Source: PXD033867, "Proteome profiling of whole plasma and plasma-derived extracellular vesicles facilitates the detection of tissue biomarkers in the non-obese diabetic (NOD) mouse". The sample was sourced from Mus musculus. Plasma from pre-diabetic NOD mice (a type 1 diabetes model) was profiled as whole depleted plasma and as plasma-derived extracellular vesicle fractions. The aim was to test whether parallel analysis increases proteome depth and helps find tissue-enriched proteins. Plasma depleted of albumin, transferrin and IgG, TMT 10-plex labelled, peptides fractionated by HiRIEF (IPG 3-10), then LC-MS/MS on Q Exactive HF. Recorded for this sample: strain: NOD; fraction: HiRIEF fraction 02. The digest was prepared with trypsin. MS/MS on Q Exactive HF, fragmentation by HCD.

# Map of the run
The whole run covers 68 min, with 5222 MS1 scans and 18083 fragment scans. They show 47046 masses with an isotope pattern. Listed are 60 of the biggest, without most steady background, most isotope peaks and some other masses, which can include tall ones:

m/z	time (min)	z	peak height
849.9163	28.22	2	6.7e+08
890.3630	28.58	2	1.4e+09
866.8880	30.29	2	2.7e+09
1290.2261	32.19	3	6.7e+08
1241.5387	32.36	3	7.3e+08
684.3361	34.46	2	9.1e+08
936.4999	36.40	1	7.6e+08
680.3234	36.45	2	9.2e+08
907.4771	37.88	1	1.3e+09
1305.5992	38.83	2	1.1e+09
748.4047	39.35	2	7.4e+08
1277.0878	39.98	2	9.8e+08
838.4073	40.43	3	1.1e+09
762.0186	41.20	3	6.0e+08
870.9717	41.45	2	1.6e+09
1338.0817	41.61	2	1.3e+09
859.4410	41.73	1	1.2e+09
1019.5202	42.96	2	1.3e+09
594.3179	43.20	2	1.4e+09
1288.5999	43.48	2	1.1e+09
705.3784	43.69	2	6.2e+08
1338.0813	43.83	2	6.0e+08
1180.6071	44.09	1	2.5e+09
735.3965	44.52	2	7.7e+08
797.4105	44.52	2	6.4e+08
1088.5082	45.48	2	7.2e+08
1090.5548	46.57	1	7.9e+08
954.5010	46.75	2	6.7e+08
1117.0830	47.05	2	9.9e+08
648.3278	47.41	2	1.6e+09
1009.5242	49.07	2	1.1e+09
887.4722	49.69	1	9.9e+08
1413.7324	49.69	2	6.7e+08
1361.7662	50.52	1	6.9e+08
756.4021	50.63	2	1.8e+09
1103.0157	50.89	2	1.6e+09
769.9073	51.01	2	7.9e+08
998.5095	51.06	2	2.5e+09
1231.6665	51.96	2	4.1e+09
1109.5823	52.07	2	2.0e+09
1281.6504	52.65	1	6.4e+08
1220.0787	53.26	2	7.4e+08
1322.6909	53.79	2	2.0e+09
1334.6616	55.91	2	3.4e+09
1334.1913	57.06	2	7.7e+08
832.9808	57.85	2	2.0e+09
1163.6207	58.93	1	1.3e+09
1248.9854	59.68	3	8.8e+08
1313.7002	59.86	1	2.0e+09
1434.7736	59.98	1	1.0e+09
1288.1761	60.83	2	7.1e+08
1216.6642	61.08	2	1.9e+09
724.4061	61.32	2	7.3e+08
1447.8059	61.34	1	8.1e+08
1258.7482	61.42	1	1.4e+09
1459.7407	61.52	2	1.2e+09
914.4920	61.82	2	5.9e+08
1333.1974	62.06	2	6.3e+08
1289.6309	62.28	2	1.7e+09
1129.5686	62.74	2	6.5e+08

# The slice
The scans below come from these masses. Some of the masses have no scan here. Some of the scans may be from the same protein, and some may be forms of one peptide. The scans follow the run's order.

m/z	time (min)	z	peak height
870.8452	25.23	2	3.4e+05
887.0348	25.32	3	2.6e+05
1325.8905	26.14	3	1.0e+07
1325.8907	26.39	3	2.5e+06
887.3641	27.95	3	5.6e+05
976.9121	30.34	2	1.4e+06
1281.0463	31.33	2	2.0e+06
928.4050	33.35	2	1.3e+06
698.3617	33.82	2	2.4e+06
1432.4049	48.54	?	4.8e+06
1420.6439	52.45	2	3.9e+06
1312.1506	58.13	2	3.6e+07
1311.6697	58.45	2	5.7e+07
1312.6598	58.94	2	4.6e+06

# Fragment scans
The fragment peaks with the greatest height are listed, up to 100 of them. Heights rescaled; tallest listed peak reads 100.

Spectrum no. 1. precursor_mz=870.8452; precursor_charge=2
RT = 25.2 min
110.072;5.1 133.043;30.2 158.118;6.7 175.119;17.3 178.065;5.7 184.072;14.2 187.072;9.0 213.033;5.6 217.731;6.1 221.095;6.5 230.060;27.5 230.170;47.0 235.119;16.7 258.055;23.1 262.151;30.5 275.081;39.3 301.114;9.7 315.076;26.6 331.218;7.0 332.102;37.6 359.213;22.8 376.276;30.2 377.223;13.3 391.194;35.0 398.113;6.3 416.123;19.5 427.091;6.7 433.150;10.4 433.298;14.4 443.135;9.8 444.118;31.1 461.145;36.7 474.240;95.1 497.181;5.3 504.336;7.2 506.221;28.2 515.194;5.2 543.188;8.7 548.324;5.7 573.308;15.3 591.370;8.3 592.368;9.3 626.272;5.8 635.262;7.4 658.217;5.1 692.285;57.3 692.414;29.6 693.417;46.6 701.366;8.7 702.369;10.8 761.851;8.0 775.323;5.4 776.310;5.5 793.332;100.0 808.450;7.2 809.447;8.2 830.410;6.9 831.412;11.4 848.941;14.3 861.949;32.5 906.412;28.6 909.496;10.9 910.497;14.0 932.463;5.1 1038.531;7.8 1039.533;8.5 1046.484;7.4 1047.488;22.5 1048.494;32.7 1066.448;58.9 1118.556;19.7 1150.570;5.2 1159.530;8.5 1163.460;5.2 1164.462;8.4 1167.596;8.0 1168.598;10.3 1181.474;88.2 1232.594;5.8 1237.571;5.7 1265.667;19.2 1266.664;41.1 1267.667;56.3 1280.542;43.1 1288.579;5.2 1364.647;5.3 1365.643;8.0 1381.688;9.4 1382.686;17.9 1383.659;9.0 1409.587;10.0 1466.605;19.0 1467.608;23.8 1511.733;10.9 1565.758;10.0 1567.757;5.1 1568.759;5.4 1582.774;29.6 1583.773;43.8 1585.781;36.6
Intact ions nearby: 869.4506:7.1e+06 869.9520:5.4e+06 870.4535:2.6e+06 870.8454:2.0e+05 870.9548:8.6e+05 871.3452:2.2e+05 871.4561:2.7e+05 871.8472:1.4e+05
Interpreted peaks: [(175.119, "y1+"), (262.151, "y2+"), (391.194, "y3+"), (506.221, "y4+"), (635.262, "y5+"), (692.285, "y6+"), (793.332, "y7+"), (906.412, "y8+"), (1066.448, "y9+"), (1181.474, "y10+"), (1280.542, "y11+"), (1409.587, "y12+"), (1466.605, "y13+"), (275.081, "b2+"), (332.102, "b3+"), (461.145, "b4+"), (775.323, "y7-H2O+"), (776.310, "y7-NH3+"), (1163.460, "y10-H2O+"), (258.055, "b2-NH3+"), (315.076, "b3-NH3+"), (443.135, "b4-H2O+"), (444.118, "b4-NH3+"), (543.188, "b5-NH3+"), (658.217, "b6-NH3+"), (133.043, "a1+"), (433.150, "a4+"), (187.072, "int(GE)"), (301.114, "int(NGE)"), (1467.608, "y13+ isotope")]
Proposed sequence: C[Carbamidomethyl]NGEVDC[Carbamidomethyl]ITGEDESR
Confidence: 0.99

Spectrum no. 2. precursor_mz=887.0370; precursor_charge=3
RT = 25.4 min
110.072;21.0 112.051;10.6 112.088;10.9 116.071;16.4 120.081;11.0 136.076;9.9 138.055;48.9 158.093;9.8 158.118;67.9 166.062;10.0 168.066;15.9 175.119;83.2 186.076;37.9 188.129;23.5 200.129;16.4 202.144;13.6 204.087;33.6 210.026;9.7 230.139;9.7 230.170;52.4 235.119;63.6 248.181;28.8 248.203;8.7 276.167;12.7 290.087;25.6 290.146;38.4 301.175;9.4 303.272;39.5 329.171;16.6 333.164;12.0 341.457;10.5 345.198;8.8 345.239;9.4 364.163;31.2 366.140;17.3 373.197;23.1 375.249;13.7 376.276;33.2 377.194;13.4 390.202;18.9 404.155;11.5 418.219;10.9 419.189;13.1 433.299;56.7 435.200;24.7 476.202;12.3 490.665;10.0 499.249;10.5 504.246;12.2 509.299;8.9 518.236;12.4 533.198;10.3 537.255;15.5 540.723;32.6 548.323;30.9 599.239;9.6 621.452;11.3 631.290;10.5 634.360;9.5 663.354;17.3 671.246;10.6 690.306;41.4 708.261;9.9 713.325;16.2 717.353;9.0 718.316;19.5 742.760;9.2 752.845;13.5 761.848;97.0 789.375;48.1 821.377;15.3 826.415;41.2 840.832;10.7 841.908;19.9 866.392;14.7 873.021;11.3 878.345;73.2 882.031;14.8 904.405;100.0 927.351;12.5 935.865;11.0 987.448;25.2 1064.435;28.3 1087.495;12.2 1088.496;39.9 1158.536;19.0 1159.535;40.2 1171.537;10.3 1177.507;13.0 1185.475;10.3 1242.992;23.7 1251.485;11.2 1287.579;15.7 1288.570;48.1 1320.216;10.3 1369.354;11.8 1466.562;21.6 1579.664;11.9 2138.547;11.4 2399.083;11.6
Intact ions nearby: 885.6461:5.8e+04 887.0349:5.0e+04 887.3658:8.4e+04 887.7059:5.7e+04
Interpreted peaks: [(175.119, "y1+"), (290.146, "y2+"), (419.189, "y3+"), (708.261, "y5+"), (476.202, "y7++"), (540.723, "y8++"), (878.345, "y14++"), (935.865, "y15++"), (390.202, "b1+"), (504.246, "b2+"), (690.306, "b4+"), (789.375, "b5+"), (904.405, "b6+"), (1064.435, "b7+"), (1579.664, "b12+"), (1185.475, "b18++"), (1242.992, "b19++"), (158.093, "y1-NH3+"), (927.351, "y15-NH3++"), (112.088, "immonium R-NH3"), (230.170, "cleaved tag")]
Proposed sequence: [TMT6plex]-C[Carbamidomethyl]NGEVDC[Carbamidomethyl]ITGEDESRC[Carbamidomethyl]EEDR
Confidence: 0.99

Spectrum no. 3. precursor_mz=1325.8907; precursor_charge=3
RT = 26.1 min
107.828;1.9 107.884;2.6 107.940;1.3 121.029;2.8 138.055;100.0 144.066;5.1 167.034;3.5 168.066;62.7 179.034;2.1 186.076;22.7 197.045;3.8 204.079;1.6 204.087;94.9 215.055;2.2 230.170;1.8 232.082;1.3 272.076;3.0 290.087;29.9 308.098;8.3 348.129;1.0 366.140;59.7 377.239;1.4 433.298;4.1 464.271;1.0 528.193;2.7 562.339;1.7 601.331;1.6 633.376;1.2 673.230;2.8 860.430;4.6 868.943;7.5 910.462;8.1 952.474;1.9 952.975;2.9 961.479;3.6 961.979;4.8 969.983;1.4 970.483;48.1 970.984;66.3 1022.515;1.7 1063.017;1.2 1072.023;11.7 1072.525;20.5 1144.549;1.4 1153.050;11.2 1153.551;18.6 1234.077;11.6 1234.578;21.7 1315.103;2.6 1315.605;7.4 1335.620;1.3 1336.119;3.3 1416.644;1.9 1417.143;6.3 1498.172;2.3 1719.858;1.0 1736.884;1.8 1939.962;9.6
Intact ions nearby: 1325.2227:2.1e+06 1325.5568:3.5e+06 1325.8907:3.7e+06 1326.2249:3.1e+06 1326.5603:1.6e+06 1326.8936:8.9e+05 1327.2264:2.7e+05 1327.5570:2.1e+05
Interpreted peaks: [(433.298, "y2+"), (562.339, "y3+"), (633.376, "y4+"), (1022.515, "y8+"), (377.239, "b1+"), (464.271, "b2+"), (601.331, "b3+"), (138.055, "ox HexNAc fragment"), (144.066, "ox HexNAc fragment"), (168.066, "ox HexNAc-2H2O"), (186.076, "ox HexNAc-H2O"), (204.087, "ox HexNAc"), (290.087, "ox NeuGc-H2O"), (308.098, "ox NeuGc"), (366.140, "ox HexHexNAc"), (528.193, "ox Hex2HexNAc"), (868.943, "Y0++"), (970.483, "Y1++"), (1072.023, "Y2++"), (1153.050, "Y3++"), (1234.077, "Y4++"), (1315.103, "Y5++"), (1736.884, "Y0+"), (1939.962, "Y1+"), (230.170, "cleaved tag"), (970.984, "Y1++ isotope"), (1072.525, "Y2++ isotope"), (1153.551, "Y3++ isotope"), (1234.578, "Y4++ isotope"), (1315.605, "Y5++ isotope")]
Proposed sequence: [TMT6plex]-FSHN[Glycan:HexNAc4Hex5NeuGc2]GTC[Carbamidomethyl]AAEGK[TMT6plex] picked at isotope +2
Confidence: 0.90

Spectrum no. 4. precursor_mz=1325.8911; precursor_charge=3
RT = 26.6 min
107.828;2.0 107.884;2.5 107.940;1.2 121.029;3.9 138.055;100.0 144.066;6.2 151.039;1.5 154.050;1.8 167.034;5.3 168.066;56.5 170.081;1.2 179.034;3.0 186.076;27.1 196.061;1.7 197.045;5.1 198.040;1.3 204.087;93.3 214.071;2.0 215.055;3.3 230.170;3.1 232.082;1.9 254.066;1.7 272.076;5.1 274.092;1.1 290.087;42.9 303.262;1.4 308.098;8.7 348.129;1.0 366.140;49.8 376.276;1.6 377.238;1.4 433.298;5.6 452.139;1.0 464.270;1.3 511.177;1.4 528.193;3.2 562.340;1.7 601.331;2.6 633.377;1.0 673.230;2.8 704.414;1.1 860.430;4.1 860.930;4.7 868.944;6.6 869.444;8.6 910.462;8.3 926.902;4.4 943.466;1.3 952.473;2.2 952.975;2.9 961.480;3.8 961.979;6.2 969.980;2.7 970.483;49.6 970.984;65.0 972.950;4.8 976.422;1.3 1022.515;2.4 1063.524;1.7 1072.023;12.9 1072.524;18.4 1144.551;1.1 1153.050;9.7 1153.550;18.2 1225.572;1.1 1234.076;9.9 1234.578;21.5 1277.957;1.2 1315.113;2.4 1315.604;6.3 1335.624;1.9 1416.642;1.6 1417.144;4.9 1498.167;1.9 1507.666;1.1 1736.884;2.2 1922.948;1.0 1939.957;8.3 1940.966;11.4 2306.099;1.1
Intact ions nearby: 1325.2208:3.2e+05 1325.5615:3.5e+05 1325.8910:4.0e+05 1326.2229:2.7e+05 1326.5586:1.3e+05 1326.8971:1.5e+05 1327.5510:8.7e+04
Interpreted peaks: [(376.276, "y1+"), (433.298, "y2+"), (562.340, "y3+"), (633.377, "y4+"), (704.414, "y5+"), (1022.515, "y8+"), (377.238, "b1+"), (464.270, "b2+"), (601.331, "b3+"), (138.055, "ox HexNAc fragment"), (144.066, "ox HexNAc fragment"), (168.066, "ox HexNAc-2H2O"), (186.076, "ox HexNAc-H2O"), (204.087, "ox HexNAc"), (290.087, "ox NeuGc-H2O"), (308.098, "ox NeuGc"), (366.140, "ox HexHexNAc"), (528.193, "ox Hex2HexNAc"), (868.944, "Y0++"), (970.483, "Y1++"), (1072.023, "Y2++"), (1153.050, "Y3++"), (1234.076, "Y4++"), (1315.113, "Y5++"), (1736.884, "Y0+"), (1939.957, "Y1+"), (230.170, "cleaved tag"), (869.444, "Y0++ isotope"), (970.984, "Y1++ isotope"), (1072.524, "Y2++ isotope"), (1153.550, "Y3++ isotope"), (1234.578, "Y4++ isotope"), (1315.604, "Y5++ isotope"), (1940.966, "Y1+ isotope")]
Proposed sequence: [TMT6plex]-FSHN[Glycan:HexNAc4Hex5NeuGc2]GTC[Carbamidomethyl]AAEGK[TMT6plex] picked at isotope +2
Confidence: 0.90

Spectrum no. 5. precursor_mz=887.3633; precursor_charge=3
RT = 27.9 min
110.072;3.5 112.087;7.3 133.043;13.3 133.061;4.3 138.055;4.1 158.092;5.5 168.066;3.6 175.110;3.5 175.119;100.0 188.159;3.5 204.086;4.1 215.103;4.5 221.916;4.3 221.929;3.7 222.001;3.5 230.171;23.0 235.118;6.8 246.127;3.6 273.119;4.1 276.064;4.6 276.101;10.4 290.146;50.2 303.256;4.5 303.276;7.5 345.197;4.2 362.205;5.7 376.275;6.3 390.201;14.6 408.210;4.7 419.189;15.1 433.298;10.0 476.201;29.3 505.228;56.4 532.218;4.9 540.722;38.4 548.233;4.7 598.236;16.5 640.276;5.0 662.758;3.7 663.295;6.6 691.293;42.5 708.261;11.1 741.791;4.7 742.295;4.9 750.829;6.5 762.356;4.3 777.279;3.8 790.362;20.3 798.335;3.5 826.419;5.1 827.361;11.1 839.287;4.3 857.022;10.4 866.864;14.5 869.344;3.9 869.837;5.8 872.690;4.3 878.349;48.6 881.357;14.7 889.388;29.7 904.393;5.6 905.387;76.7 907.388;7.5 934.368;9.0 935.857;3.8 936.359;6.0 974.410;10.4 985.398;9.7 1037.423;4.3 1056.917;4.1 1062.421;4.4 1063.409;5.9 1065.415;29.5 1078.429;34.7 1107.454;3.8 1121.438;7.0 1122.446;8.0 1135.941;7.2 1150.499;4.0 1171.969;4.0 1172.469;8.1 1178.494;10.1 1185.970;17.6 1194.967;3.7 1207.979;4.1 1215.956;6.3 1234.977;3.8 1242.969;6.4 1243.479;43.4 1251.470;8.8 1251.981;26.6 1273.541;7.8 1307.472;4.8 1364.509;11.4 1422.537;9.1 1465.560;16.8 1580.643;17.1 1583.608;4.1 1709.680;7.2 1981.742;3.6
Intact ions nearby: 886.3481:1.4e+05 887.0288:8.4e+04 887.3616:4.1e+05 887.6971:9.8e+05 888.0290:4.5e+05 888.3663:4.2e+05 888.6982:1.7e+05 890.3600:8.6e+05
Relative to scan 2, this peptide measures about 0.98 Da heavier. The peaks in common include scan 2's y1+, y2+, y3+, y5+, y7++, y8++, y14++ and y15++. Moved by the same mass: that scan's b2+ to 505.228, b4+ to 691.293, b5+ to 790.362, b6+ to 905.387, b7+ to 1065.415.
Interpreted peaks: [(175.119, "y1+"), (290.146, "y2+"), (419.189, "y3+"), (548.233, "y4+"), (708.261, "y5+"), (476.201, "y7++"), (540.722, "y8++"), (598.236, "y9++"), (662.758, "y10++"), (741.791, "y12++"), (798.335, "y13++"), (878.349, "y14++"), (935.857, "y15++"), (985.398, "y16++"), (1078.429, "y18++"), (1135.941, "y19++"), (390.201, "b1+"), (505.228, "b2+"), (691.293, "b4+"), (790.362, "b5+"), (905.387, "b6+"), (1065.415, "b7+"), (1178.494, "b8+"), (1580.643, "b12+"), (1709.680, "b13+"), (1056.917, "b16++"), (1121.438, "b17++"), (1185.970, "b18++"), (1243.479, "b19++"), (158.092, "y1-NH3+"), (273.119, "y2-NH3+"), (934.368, "y7-NH3+"), (1062.421, "y8-H2O+"), (1063.409, "y8-NH3+"), (1307.472, "y10-NH3+"), (1364.509, "y11-NH3+"), (1465.560, "y12-NH3+"), (869.344, "y14-H2O++"), (869.837, "y14-NH3++"), (1234.977, "b19-NH3++"), (362.205, "a1+"), (663.295, "a4+"), (1037.423, "a7+"), (881.357, "precursor-H2O+++"), (215.103, "int(VD)"), (276.064, "int(DC[Carbamidomethyl])"), (112.087, "immonium R-NH3"), (133.043, "immonium C(cam)"), (230.171, "cleaved tag"), (742.295, "y12++ isotope"), (936.359, "y15++ isotope")]
Proposed sequence: [TMT6plex]-C[Carbamidomethyl]N[Deamidated]GEVDC[Carbamidomethyl]ITGEDESRC[Carbamidomethyl]EEDR
Confidence: 0.99

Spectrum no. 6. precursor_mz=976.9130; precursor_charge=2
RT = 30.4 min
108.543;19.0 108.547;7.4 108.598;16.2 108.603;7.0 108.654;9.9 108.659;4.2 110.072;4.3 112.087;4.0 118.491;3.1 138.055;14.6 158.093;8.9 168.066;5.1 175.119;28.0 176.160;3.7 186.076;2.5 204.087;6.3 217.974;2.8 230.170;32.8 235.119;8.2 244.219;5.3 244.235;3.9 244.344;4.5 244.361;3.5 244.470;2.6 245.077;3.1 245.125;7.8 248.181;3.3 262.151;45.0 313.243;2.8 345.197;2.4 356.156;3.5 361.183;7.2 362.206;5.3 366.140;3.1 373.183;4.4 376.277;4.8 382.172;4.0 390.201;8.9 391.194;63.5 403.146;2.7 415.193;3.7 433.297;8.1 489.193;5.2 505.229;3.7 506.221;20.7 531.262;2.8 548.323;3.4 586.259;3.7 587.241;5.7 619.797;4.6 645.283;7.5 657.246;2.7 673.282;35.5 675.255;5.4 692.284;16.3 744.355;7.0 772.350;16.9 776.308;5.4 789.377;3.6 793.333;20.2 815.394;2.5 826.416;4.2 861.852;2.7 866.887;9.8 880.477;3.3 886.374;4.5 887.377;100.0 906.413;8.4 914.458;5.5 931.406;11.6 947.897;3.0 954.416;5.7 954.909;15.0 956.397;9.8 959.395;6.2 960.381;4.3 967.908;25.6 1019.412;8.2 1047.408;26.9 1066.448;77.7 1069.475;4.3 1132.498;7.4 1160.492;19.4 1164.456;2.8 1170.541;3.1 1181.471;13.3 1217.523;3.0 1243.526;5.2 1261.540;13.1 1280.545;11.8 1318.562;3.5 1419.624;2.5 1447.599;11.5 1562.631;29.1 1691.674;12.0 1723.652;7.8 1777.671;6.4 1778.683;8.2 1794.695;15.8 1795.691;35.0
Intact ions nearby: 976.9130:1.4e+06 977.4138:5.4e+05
Compared with scan 1, the neutral mass is about 212.14 Da heavier. The peaks in common include scan 1's y3+, y4+, y6+, y7+, y8+, y9+, y10+ and y11+. Shifted by that mass: scan 1's b4+ to 673.282.
Interpreted peaks: [(175.119, "y1+"), (262.151, "y2+"), (391.194, "y3+"), (506.221, "y4+"), (692.284, "y6+"), (793.333, "y7+"), (906.413, "y8+"), (1066.448, "y9+"), (1181.471, "y10+"), (1280.545, "y11+"), (390.201, "b1+"), (673.282, "b4+"), (772.350, "b5+"), (887.377, "b6+"), (1047.408, "b7+"), (1160.492, "b8+"), (1261.540, "b9+"), (1318.562, "b10+"), (1447.599, "b11+"), (1562.631, "b12+"), (1691.674, "b13+"), (158.093, "y1-NH3+"), (245.125, "y2-NH3+"), (373.183, "y3-H2O+"), (489.193, "y4-NH3+"), (675.255, "y6-NH3+"), (776.308, "y7-NH3+"), (1164.456, "y10-NH3+"), (1243.526, "b9-H2O+"), (362.206, "a1+"), (645.283, "a4+"), (744.355, "a5+"), (1019.412, "a7+"), (1132.498, "a8+"), (967.908, "precursor-H2O++"), (245.077, "int(ED)"), (403.146, "int(TGED)"), (112.087, "immonium R-NH3"), (230.170, "cleaved tag")]
Proposed sequence: [TMT6plex]-C[Carbamidomethyl]N[Ammonia-loss]GEVDC[Carbamidomethyl]ITGEDESR
Confidence: 0.70

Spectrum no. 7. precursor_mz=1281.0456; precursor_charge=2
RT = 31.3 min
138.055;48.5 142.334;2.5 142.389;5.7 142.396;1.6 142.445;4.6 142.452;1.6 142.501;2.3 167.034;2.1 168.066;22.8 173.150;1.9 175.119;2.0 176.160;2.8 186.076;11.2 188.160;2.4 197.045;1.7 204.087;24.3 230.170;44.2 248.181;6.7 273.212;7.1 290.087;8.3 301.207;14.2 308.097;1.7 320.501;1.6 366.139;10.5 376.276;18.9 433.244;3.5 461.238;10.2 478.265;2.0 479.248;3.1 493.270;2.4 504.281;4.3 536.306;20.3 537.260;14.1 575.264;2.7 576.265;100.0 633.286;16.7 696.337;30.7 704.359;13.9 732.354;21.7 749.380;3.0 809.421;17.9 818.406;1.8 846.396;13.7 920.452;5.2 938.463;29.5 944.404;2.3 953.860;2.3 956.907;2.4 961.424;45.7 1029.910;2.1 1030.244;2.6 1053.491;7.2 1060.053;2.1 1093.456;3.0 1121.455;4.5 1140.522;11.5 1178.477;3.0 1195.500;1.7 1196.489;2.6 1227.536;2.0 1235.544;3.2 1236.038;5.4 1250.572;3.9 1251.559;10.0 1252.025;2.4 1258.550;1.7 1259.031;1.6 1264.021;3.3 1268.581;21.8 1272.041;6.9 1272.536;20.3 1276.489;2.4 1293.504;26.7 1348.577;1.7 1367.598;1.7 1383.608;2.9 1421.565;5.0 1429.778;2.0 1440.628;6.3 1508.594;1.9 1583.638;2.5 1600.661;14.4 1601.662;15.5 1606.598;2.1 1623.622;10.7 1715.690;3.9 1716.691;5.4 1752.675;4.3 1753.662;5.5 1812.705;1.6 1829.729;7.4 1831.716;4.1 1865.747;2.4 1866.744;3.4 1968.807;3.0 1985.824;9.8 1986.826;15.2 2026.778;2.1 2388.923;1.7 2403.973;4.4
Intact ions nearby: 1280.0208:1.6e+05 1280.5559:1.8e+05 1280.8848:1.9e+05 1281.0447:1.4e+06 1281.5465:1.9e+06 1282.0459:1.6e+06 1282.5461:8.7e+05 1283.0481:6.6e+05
Interpreted peaks: [(376.276, "y1+"), (536.306, "y2+"), (696.337, "y3+"), (809.421, "y4+"), (938.463, "y5+"), (1053.491, "y6+"), (1140.522, "y7+"), (1268.581, "y8+"), (1383.608, "y9+"), (1440.628, "y10+"), (1600.661, "y11+"), (1715.690, "y12+"), (1829.729, "y13+"), (1985.824, "y15+"), (301.207, "b1+"), (461.238, "b2+"), (576.265, "b3+"), (633.286, "b4+"), (732.354, "b5+"), (846.396, "b6+"), (961.424, "b7+"), (1121.455, "b8+"), (1178.477, "b9+"), (1293.504, "b10+"), (1421.565, "b11+"), (1508.594, "b12+"), (1623.622, "b13+"), (1752.675, "b14+"), (1865.747, "b15+"), (920.452, "y5-H2O+"), (1250.572, "y8-H2O+"), (1251.559, "y8-NH3+"), (1583.638, "y11-NH3+"), (1812.705, "y13-NH3+"), (1968.807, "y15-NH3+"), (944.404, "b7-NH3+"), (1606.598, "b13-NH3+"), (273.212, "a1+"), (433.244, "a2+"), (704.359, "a5+"), (818.406, "a6+"), (1093.456, "a8+"), (1272.041, "precursor-H2O++"), (1272.536, "precursor-NH3++"), (230.170, "cleaved tag"), (1601.662, "y11+ isotope"), (1716.691, "y12+ isotope"), (1866.744, "b15+ isotope"), (1986.826, "y15+ isotope")]
Proposed sequence: [TMT6plex]-AC[Carbamidomethyl]N[Deamidated]GVNDC[Carbamidomethyl]GDQSDELC[Carbamidomethyl]C[Carbamidomethyl]K[TMT6plex]
Confidence: 0.99

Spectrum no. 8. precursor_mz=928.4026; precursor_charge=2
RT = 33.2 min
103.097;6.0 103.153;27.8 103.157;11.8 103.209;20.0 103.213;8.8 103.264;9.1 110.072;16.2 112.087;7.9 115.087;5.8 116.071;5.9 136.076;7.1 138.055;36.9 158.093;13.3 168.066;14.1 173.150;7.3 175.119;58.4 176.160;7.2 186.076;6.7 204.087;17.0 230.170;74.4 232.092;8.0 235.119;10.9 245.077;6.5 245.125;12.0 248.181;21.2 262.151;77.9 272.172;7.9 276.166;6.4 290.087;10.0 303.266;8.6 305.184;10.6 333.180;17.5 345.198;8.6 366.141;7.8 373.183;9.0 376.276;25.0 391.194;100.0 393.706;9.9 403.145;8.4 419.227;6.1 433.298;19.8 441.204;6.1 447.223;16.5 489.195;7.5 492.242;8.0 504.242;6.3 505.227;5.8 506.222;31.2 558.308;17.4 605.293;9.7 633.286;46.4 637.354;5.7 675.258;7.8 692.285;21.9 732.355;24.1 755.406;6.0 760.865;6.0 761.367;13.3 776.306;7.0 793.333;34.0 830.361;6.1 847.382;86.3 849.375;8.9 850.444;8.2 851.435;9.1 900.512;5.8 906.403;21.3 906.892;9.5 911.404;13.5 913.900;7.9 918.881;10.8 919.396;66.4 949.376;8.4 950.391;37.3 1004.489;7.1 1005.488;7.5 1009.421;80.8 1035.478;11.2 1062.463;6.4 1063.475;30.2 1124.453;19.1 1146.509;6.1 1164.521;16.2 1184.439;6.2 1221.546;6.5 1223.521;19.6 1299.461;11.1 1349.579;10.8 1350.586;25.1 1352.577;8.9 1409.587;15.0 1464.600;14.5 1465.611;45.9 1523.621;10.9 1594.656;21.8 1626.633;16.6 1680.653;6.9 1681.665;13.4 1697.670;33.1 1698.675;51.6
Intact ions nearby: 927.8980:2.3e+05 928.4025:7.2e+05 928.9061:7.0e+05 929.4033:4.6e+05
Compared with scan 1, this peptide measures about 115.11 Da heavier. The peaks in common include scan 1's y1+, y2+, y3+, y4+, y6+ and y7+. Shifted by that mass: that scan's b3+ to 447.223 (b2+ here).
Interpreted peaks: [(175.119, "y1+"), (262.151, "y2+"), (391.194, "y3+"), (506.222, "y4+"), (692.285, "y6+"), (793.333, "y7+"), (1009.421, "y9+"), (1124.453, "y10+"), (1223.521, "y11+"), (1409.587, "y13+"), (1523.621, "y14+"), (333.180, "b1+"), (447.223, "b2+"), (504.242, "b3+"), (633.286, "b4+"), (732.355, "b5+"), (847.382, "b6+"), (950.391, "b7+"), (1063.475, "b8+"), (1164.521, "b9+"), (1221.546, "b10+"), (1350.586, "b11+"), (1465.611, "b12+"), (1594.656, "b13+"), (158.093, "y1-NH3+"), (245.125, "y2-NH3+"), (373.183, "y3-H2O+"), (489.195, "y4-NH3+"), (675.258, "y6-NH3+"), (776.306, "y7-NH3+"), (830.361, "b6-NH3+"), (1146.509, "b9-H2O+"), (305.184, "a1+"), (419.227, "a2+"), (605.293, "a4+"), (1035.478, "a8+"), (919.396, "precursor-H2O++"), (245.077, "int(ED)"), (403.145, "int(TGED)"), (112.087, "immonium R-NH3"), (230.170, "cleaved tag")]
Proposed sequence: [TMT6plex]-CNGEVDCITGEDESR
Confidence: 0.99

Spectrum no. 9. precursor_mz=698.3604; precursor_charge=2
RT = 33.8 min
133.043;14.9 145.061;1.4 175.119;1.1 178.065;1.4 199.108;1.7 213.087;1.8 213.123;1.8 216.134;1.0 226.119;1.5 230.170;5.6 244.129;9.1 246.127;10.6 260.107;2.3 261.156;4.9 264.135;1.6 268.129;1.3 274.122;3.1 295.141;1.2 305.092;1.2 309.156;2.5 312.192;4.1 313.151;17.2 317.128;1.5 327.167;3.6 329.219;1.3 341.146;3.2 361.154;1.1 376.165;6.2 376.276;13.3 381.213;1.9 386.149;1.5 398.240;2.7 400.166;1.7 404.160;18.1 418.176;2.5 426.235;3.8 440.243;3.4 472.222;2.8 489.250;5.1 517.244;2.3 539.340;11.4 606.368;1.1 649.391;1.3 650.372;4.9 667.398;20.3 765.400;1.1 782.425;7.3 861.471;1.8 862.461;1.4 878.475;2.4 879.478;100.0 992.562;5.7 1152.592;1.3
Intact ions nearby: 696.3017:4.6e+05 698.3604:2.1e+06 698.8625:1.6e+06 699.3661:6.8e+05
Interpreted peaks: [(376.276, "y1+"), (539.340, "y2+"), (667.398, "y3+"), (782.425, "y4+"), (879.478, "y5+"), (440.243, "y5++"), (992.562, "y6+"), (1152.592, "y7+"), (145.061, "b2+"), (244.129, "b3+"), (404.160, "b4+"), (517.244, "b5+"), (649.391, "y3-H2O+"), (650.372, "y3-NH3+"), (765.400, "y4-NH3+"), (861.471, "y5-H2O+"), (226.119, "b3-H2O+"), (386.149, "b4-H2O+"), (216.134, "a3+"), (376.165, "a4+"), (489.250, "a5+"), (213.087, "int(PD)"), (246.127, "int(C[Carbamidomethyl]I-CO)"), (260.107, "int(VC[Carbamidomethyl])"), (274.122, "int(C[Carbamidomethyl]I)"), (317.128, "int(GVC[Carbamidomethyl])"), (341.146, "int(PDQ)"), (133.043, "immonium C(cam)"), (230.170, "cleaved tag")]
Proposed sequence: SGVC[Carbamidomethyl]IPDQYK[TMT6plex]
Confidence: 0.99

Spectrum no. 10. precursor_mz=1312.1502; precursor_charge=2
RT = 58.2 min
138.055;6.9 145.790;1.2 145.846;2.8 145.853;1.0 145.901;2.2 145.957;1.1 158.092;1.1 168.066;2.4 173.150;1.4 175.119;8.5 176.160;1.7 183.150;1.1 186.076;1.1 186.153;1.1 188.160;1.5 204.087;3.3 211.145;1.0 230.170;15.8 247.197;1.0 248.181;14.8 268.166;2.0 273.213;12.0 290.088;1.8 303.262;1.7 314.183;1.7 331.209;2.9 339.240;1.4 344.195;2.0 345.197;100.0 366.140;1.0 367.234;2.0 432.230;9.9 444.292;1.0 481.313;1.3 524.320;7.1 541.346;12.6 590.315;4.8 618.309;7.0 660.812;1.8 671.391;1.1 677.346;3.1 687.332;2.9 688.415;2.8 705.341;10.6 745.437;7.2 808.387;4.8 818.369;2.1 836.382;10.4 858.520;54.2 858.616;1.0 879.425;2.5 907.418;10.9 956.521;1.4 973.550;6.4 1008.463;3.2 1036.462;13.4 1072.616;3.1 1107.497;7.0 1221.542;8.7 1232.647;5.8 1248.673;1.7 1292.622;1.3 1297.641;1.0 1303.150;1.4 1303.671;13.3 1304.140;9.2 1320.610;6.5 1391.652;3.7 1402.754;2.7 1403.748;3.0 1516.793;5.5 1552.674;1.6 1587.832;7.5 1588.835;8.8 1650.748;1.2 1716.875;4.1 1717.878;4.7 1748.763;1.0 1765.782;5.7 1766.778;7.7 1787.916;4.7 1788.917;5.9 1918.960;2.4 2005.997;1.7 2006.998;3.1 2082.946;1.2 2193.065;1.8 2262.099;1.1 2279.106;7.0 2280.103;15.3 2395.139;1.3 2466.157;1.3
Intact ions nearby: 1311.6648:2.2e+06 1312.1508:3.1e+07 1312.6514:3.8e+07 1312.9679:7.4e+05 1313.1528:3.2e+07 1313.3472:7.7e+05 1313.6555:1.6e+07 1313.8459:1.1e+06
Interpreted peaks: [(175.119, "y1+"), (331.209, "y3+"), (444.292, "y4+"), (541.346, "y5+"), (688.415, "y6+"), (745.437, "y7+"), (858.520, "y8+"), (973.550, "y9+"), (1072.616, "y10+"), (1232.647, "y11+"), (1402.754, "y13+"), (1516.793, "y14+"), (1587.832, "y15+"), (1716.875, "y16+"), (1787.916, "y17+"), (1918.960, "y18+"), (2005.997, "y19+"), (2279.106, "y21+"), (345.197, "b1+"), (432.230, "b2+"), (618.309, "b3+"), (705.341, "b4+"), (836.382, "b5+"), (907.418, "b6+"), (1036.462, "b7+"), (1107.497, "b8+"), (1221.542, "b9+"), (1320.610, "b10+"), (1391.652, "b11+"), (1650.748, "b13+"), (1765.782, "b14+"), (2082.946, "b17+"), (158.092, "y1-NH3+"), (314.183, "y3-NH3+"), (524.320, "y5-NH3+"), (671.391, "y6-NH3+"), (956.521, "y9-NH3+"), (687.332, "b4-H2O+"), (818.369, "b5-H2O+"), (590.315, "a3+"), (677.346, "a4+"), (808.387, "a5+"), (879.425, "a6+"), (1008.463, "a7+"), (1292.622, "a10+"), (1303.150, "precursor-H2O++"), (183.150, "int(PL-CO)"), (211.145, "int(PL)"), (268.166, "int(PLG)"), (367.234, "int(PLGV)"), (230.170, "cleaved tag"), (1403.748, "y13+ isotope"), (1588.835, "y15+ isotope"), (1717.878, "y16+ isotope"), (1766.778, "b14+ isotope"), (1788.917, "y17+ isotope"), (2006.998, "y19+ isotope"), (2280.103, "y21+ isotope")]
Proposed sequence: [TMT6plex]-N[Deamidated]SWSMAEANVAC[Carbamidomethyl]VDLGFPLGVR
Confidence: 0.99

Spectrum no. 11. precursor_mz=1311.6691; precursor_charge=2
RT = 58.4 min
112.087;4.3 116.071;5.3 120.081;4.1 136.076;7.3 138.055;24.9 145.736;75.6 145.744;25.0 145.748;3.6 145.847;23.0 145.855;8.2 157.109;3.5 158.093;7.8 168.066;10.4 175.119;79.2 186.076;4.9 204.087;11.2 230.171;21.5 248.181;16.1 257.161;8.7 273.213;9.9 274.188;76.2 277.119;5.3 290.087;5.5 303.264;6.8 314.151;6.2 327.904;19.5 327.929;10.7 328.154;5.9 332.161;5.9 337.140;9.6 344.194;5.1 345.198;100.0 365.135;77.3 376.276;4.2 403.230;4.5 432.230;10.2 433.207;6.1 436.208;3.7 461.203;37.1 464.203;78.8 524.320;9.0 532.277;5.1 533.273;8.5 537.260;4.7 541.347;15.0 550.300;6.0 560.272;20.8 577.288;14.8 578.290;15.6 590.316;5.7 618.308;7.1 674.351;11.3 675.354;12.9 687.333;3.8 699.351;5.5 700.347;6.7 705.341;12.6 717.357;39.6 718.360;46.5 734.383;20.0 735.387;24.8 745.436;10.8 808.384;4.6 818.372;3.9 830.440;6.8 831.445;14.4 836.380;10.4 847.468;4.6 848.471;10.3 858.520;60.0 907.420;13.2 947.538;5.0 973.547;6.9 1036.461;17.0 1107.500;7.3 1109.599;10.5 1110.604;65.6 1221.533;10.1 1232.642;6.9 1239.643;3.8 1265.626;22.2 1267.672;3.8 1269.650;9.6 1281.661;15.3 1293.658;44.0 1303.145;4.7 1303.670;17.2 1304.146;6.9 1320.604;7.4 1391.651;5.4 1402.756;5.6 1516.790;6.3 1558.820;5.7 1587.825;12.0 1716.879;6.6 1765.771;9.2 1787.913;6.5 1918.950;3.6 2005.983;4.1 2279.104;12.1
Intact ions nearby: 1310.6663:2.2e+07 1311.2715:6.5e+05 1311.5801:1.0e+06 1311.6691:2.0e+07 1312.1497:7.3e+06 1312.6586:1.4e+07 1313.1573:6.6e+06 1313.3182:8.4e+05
Compared with scan 10, this peptide measures about 0.96 Da lighter. Recurring here: scan 10's y13+, y14+, y15+, y16+, y17+, y18+, y19+ and y21+.
Interpreted peaks: [(175.119, "y1+"), (274.188, "y2+"), (541.347, "y5+"), (745.436, "y7+"), (858.520, "y8+"), (973.547, "y9+"), (1232.642, "y11+"), (1402.756, "y13+"), (1516.790, "y14+"), (1587.825, "y15+"), (1716.879, "y16+"), (1787.913, "y17+"), (1918.950, "y18+"), (2005.983, "y19+"), (2279.104, "y21+"), (157.109, "y1-H2O+"), (158.093, "y1-NH3+"), (257.161, "y2-NH3+"), (524.320, "y5-NH3+"), (687.333, "b4-NH3+"), (818.372, "b5-NH3+"), (1303.145, "precursor-NH3++"), (433.207, "int(DLGF)"), (112.087, "immonium R-NH3"), (120.081, "immonium F"), (230.171, "cleaved tag")]
Proposed sequence: [TMT6plex]-NSWSMAEANVAC[Carbamidomethyl]VDLGFPLGVR
Confidence: 0.90

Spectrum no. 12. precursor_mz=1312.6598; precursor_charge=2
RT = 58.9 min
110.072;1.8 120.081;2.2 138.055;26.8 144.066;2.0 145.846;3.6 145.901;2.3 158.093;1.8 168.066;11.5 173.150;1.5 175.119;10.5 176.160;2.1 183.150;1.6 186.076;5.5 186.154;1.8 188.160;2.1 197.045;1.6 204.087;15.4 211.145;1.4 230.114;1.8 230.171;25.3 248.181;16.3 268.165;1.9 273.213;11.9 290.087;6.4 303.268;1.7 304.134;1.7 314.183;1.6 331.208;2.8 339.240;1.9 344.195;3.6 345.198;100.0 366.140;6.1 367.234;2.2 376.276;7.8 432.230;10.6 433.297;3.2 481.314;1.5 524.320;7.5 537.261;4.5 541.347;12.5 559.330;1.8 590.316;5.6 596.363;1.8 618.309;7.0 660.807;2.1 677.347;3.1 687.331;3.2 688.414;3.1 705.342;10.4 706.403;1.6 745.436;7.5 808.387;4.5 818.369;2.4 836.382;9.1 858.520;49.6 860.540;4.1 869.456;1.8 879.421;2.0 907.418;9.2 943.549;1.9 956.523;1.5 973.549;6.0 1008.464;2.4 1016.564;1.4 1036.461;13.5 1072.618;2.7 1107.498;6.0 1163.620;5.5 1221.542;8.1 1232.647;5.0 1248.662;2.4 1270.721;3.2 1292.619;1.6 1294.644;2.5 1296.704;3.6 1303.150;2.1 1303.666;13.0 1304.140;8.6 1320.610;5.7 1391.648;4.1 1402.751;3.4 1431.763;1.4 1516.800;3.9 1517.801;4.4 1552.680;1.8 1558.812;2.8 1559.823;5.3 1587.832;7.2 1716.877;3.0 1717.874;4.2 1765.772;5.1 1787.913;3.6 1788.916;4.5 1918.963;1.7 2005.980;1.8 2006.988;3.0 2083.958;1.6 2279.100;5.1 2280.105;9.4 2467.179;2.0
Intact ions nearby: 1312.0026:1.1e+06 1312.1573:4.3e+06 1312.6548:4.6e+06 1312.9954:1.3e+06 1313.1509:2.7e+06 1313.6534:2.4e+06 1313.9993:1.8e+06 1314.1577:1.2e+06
Interpreted peaks: [(175.119, "y1+"), (331.208, "y3+"), (541.347, "y5+"), (688.414, "y6+"), (745.436, "y7+"), (858.520, "y8+"), (973.549, "y9+"), (1072.618, "y10+"), (1232.647, "y11+"), (1402.751, "y13+"), (1516.800, "y14+"), (1587.832, "y15+"), (1716.877, "y16+"), (1787.913, "y17+"), (1918.963, "y18+"), (2005.980, "y19+"), (2279.100, "y21+"), (345.198, "b1+"), (432.230, "b2+"), (618.309, "b3+"), (705.342, "b4+"), (836.382, "b5+"), (907.418, "b6+"), (1036.461, "b7+"), (1107.498, "b8+"), (1221.542, "b9+"), (1320.610, "b10+"), (1391.648, "b11+"), (1765.772, "b14+"), (158.093, "y1-NH3+"), (314.183, "y3-NH3+"), (524.320, "y5-NH3+"), (956.523, "y9-NH3+"), (687.331, "b4-H2O+"), (818.369, "b5-H2O+"), (590.316, "a3+"), (677.347, "a4+"), (808.387, "a5+"), (879.421, "a6+"), (1008.464, "a7+"), (1292.619, "a10+"), (1303.150, "precursor-H2O++"), (183.150, "int(PL-CO)"), (211.145, "int(PL)"), (268.165, "int(PLG)"), (367.234, "int(PLGV)"), (120.081, "immonium F"), (230.171, "cleaved tag"), (1517.801, "y14+ isotope"), (1717.874, "y16+ isotope"), (1788.916, "y17+ isotope"), (2006.988, "y19+ isotope"), (2280.105, "y21+ isotope")]
Proposed sequence: [TMT6plex]-N[Deamidated]SWSMAEANVAC[Carbamidomethyl]VDLGFPLGVR picked at isotope +1
Confidence: 0.90

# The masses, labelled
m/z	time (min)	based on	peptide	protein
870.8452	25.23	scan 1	C[Carbamidomethyl]NGEVDC[Carbamidomethyl]ITGEDESR	Cfi
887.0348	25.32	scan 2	[TMT6plex]-C[Carbamidomethyl]NGEVDC[Carbamidomethyl]ITGEDESRC[Carbamidomethyl]EEDR	Cfi
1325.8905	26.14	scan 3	[TMT6plex]-FSHN[Glycan:HexNAc4Hex5NeuGc2]GTC[Carbamidomethyl]AAEGK[TMT6plex] picked at isotope +2	Cfi
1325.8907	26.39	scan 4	[TMT6plex]-FSHN[Glycan:HexNAc4Hex5NeuGc2]GTC[Carbamidomethyl]AAEGK[TMT6plex] picked at isotope +2	Cfi
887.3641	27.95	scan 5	[TMT6plex]-C[Carbamidomethyl]N[Deamidated]GEVDC[Carbamidomethyl]ITGEDESRC[Carbamidomethyl]EEDR	Cfi
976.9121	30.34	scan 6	[TMT6plex]-C[Carbamidomethyl]N[Ammonia-loss]GEVDC[Carbamidomethyl]ITGEDESR (uncertain)	Cfi, if the peptide is right
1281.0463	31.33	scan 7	[TMT6plex]-AC[Carbamidomethyl]N[Deamidated]GVNDC[Carbamidomethyl]GDQSDELC[Carbamidomethyl]C[Carbamidomethyl]K[TMT6plex]	Cfi
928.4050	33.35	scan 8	[TMT6plex]-CNGEVDCITGEDESR	Cfi
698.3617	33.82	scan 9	SGVC[Carbamidomethyl]IPDQYK[TMT6plex]	Cfi
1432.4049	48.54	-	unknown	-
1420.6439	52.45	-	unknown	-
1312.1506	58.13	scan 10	[TMT6plex]-N[Deamidated]SWSMAEANVAC[Carbamidomethyl]VDLGFPLGVR	Cfi
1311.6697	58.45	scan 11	[TMT6plex]-NSWSMAEANVAC[Carbamidomethyl]VDLGFPLGVR	Cfi
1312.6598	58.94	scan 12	[TMT6plex]-N[Deamidated]SWSMAEANVAC[Carbamidomethyl]VDLGFPLGVR picked at isotope +1	Cfi

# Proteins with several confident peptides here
- Scans 1, 2, 3, 4, 5, 7, 8, 9, 10, 11 and 12: 6 peptides of Complement factor I (Cfi, Q61129). These scans cover residues 103-114, 146-167, 245-262 and 273-302 of its 603 residues. Scan 6 may belong here too.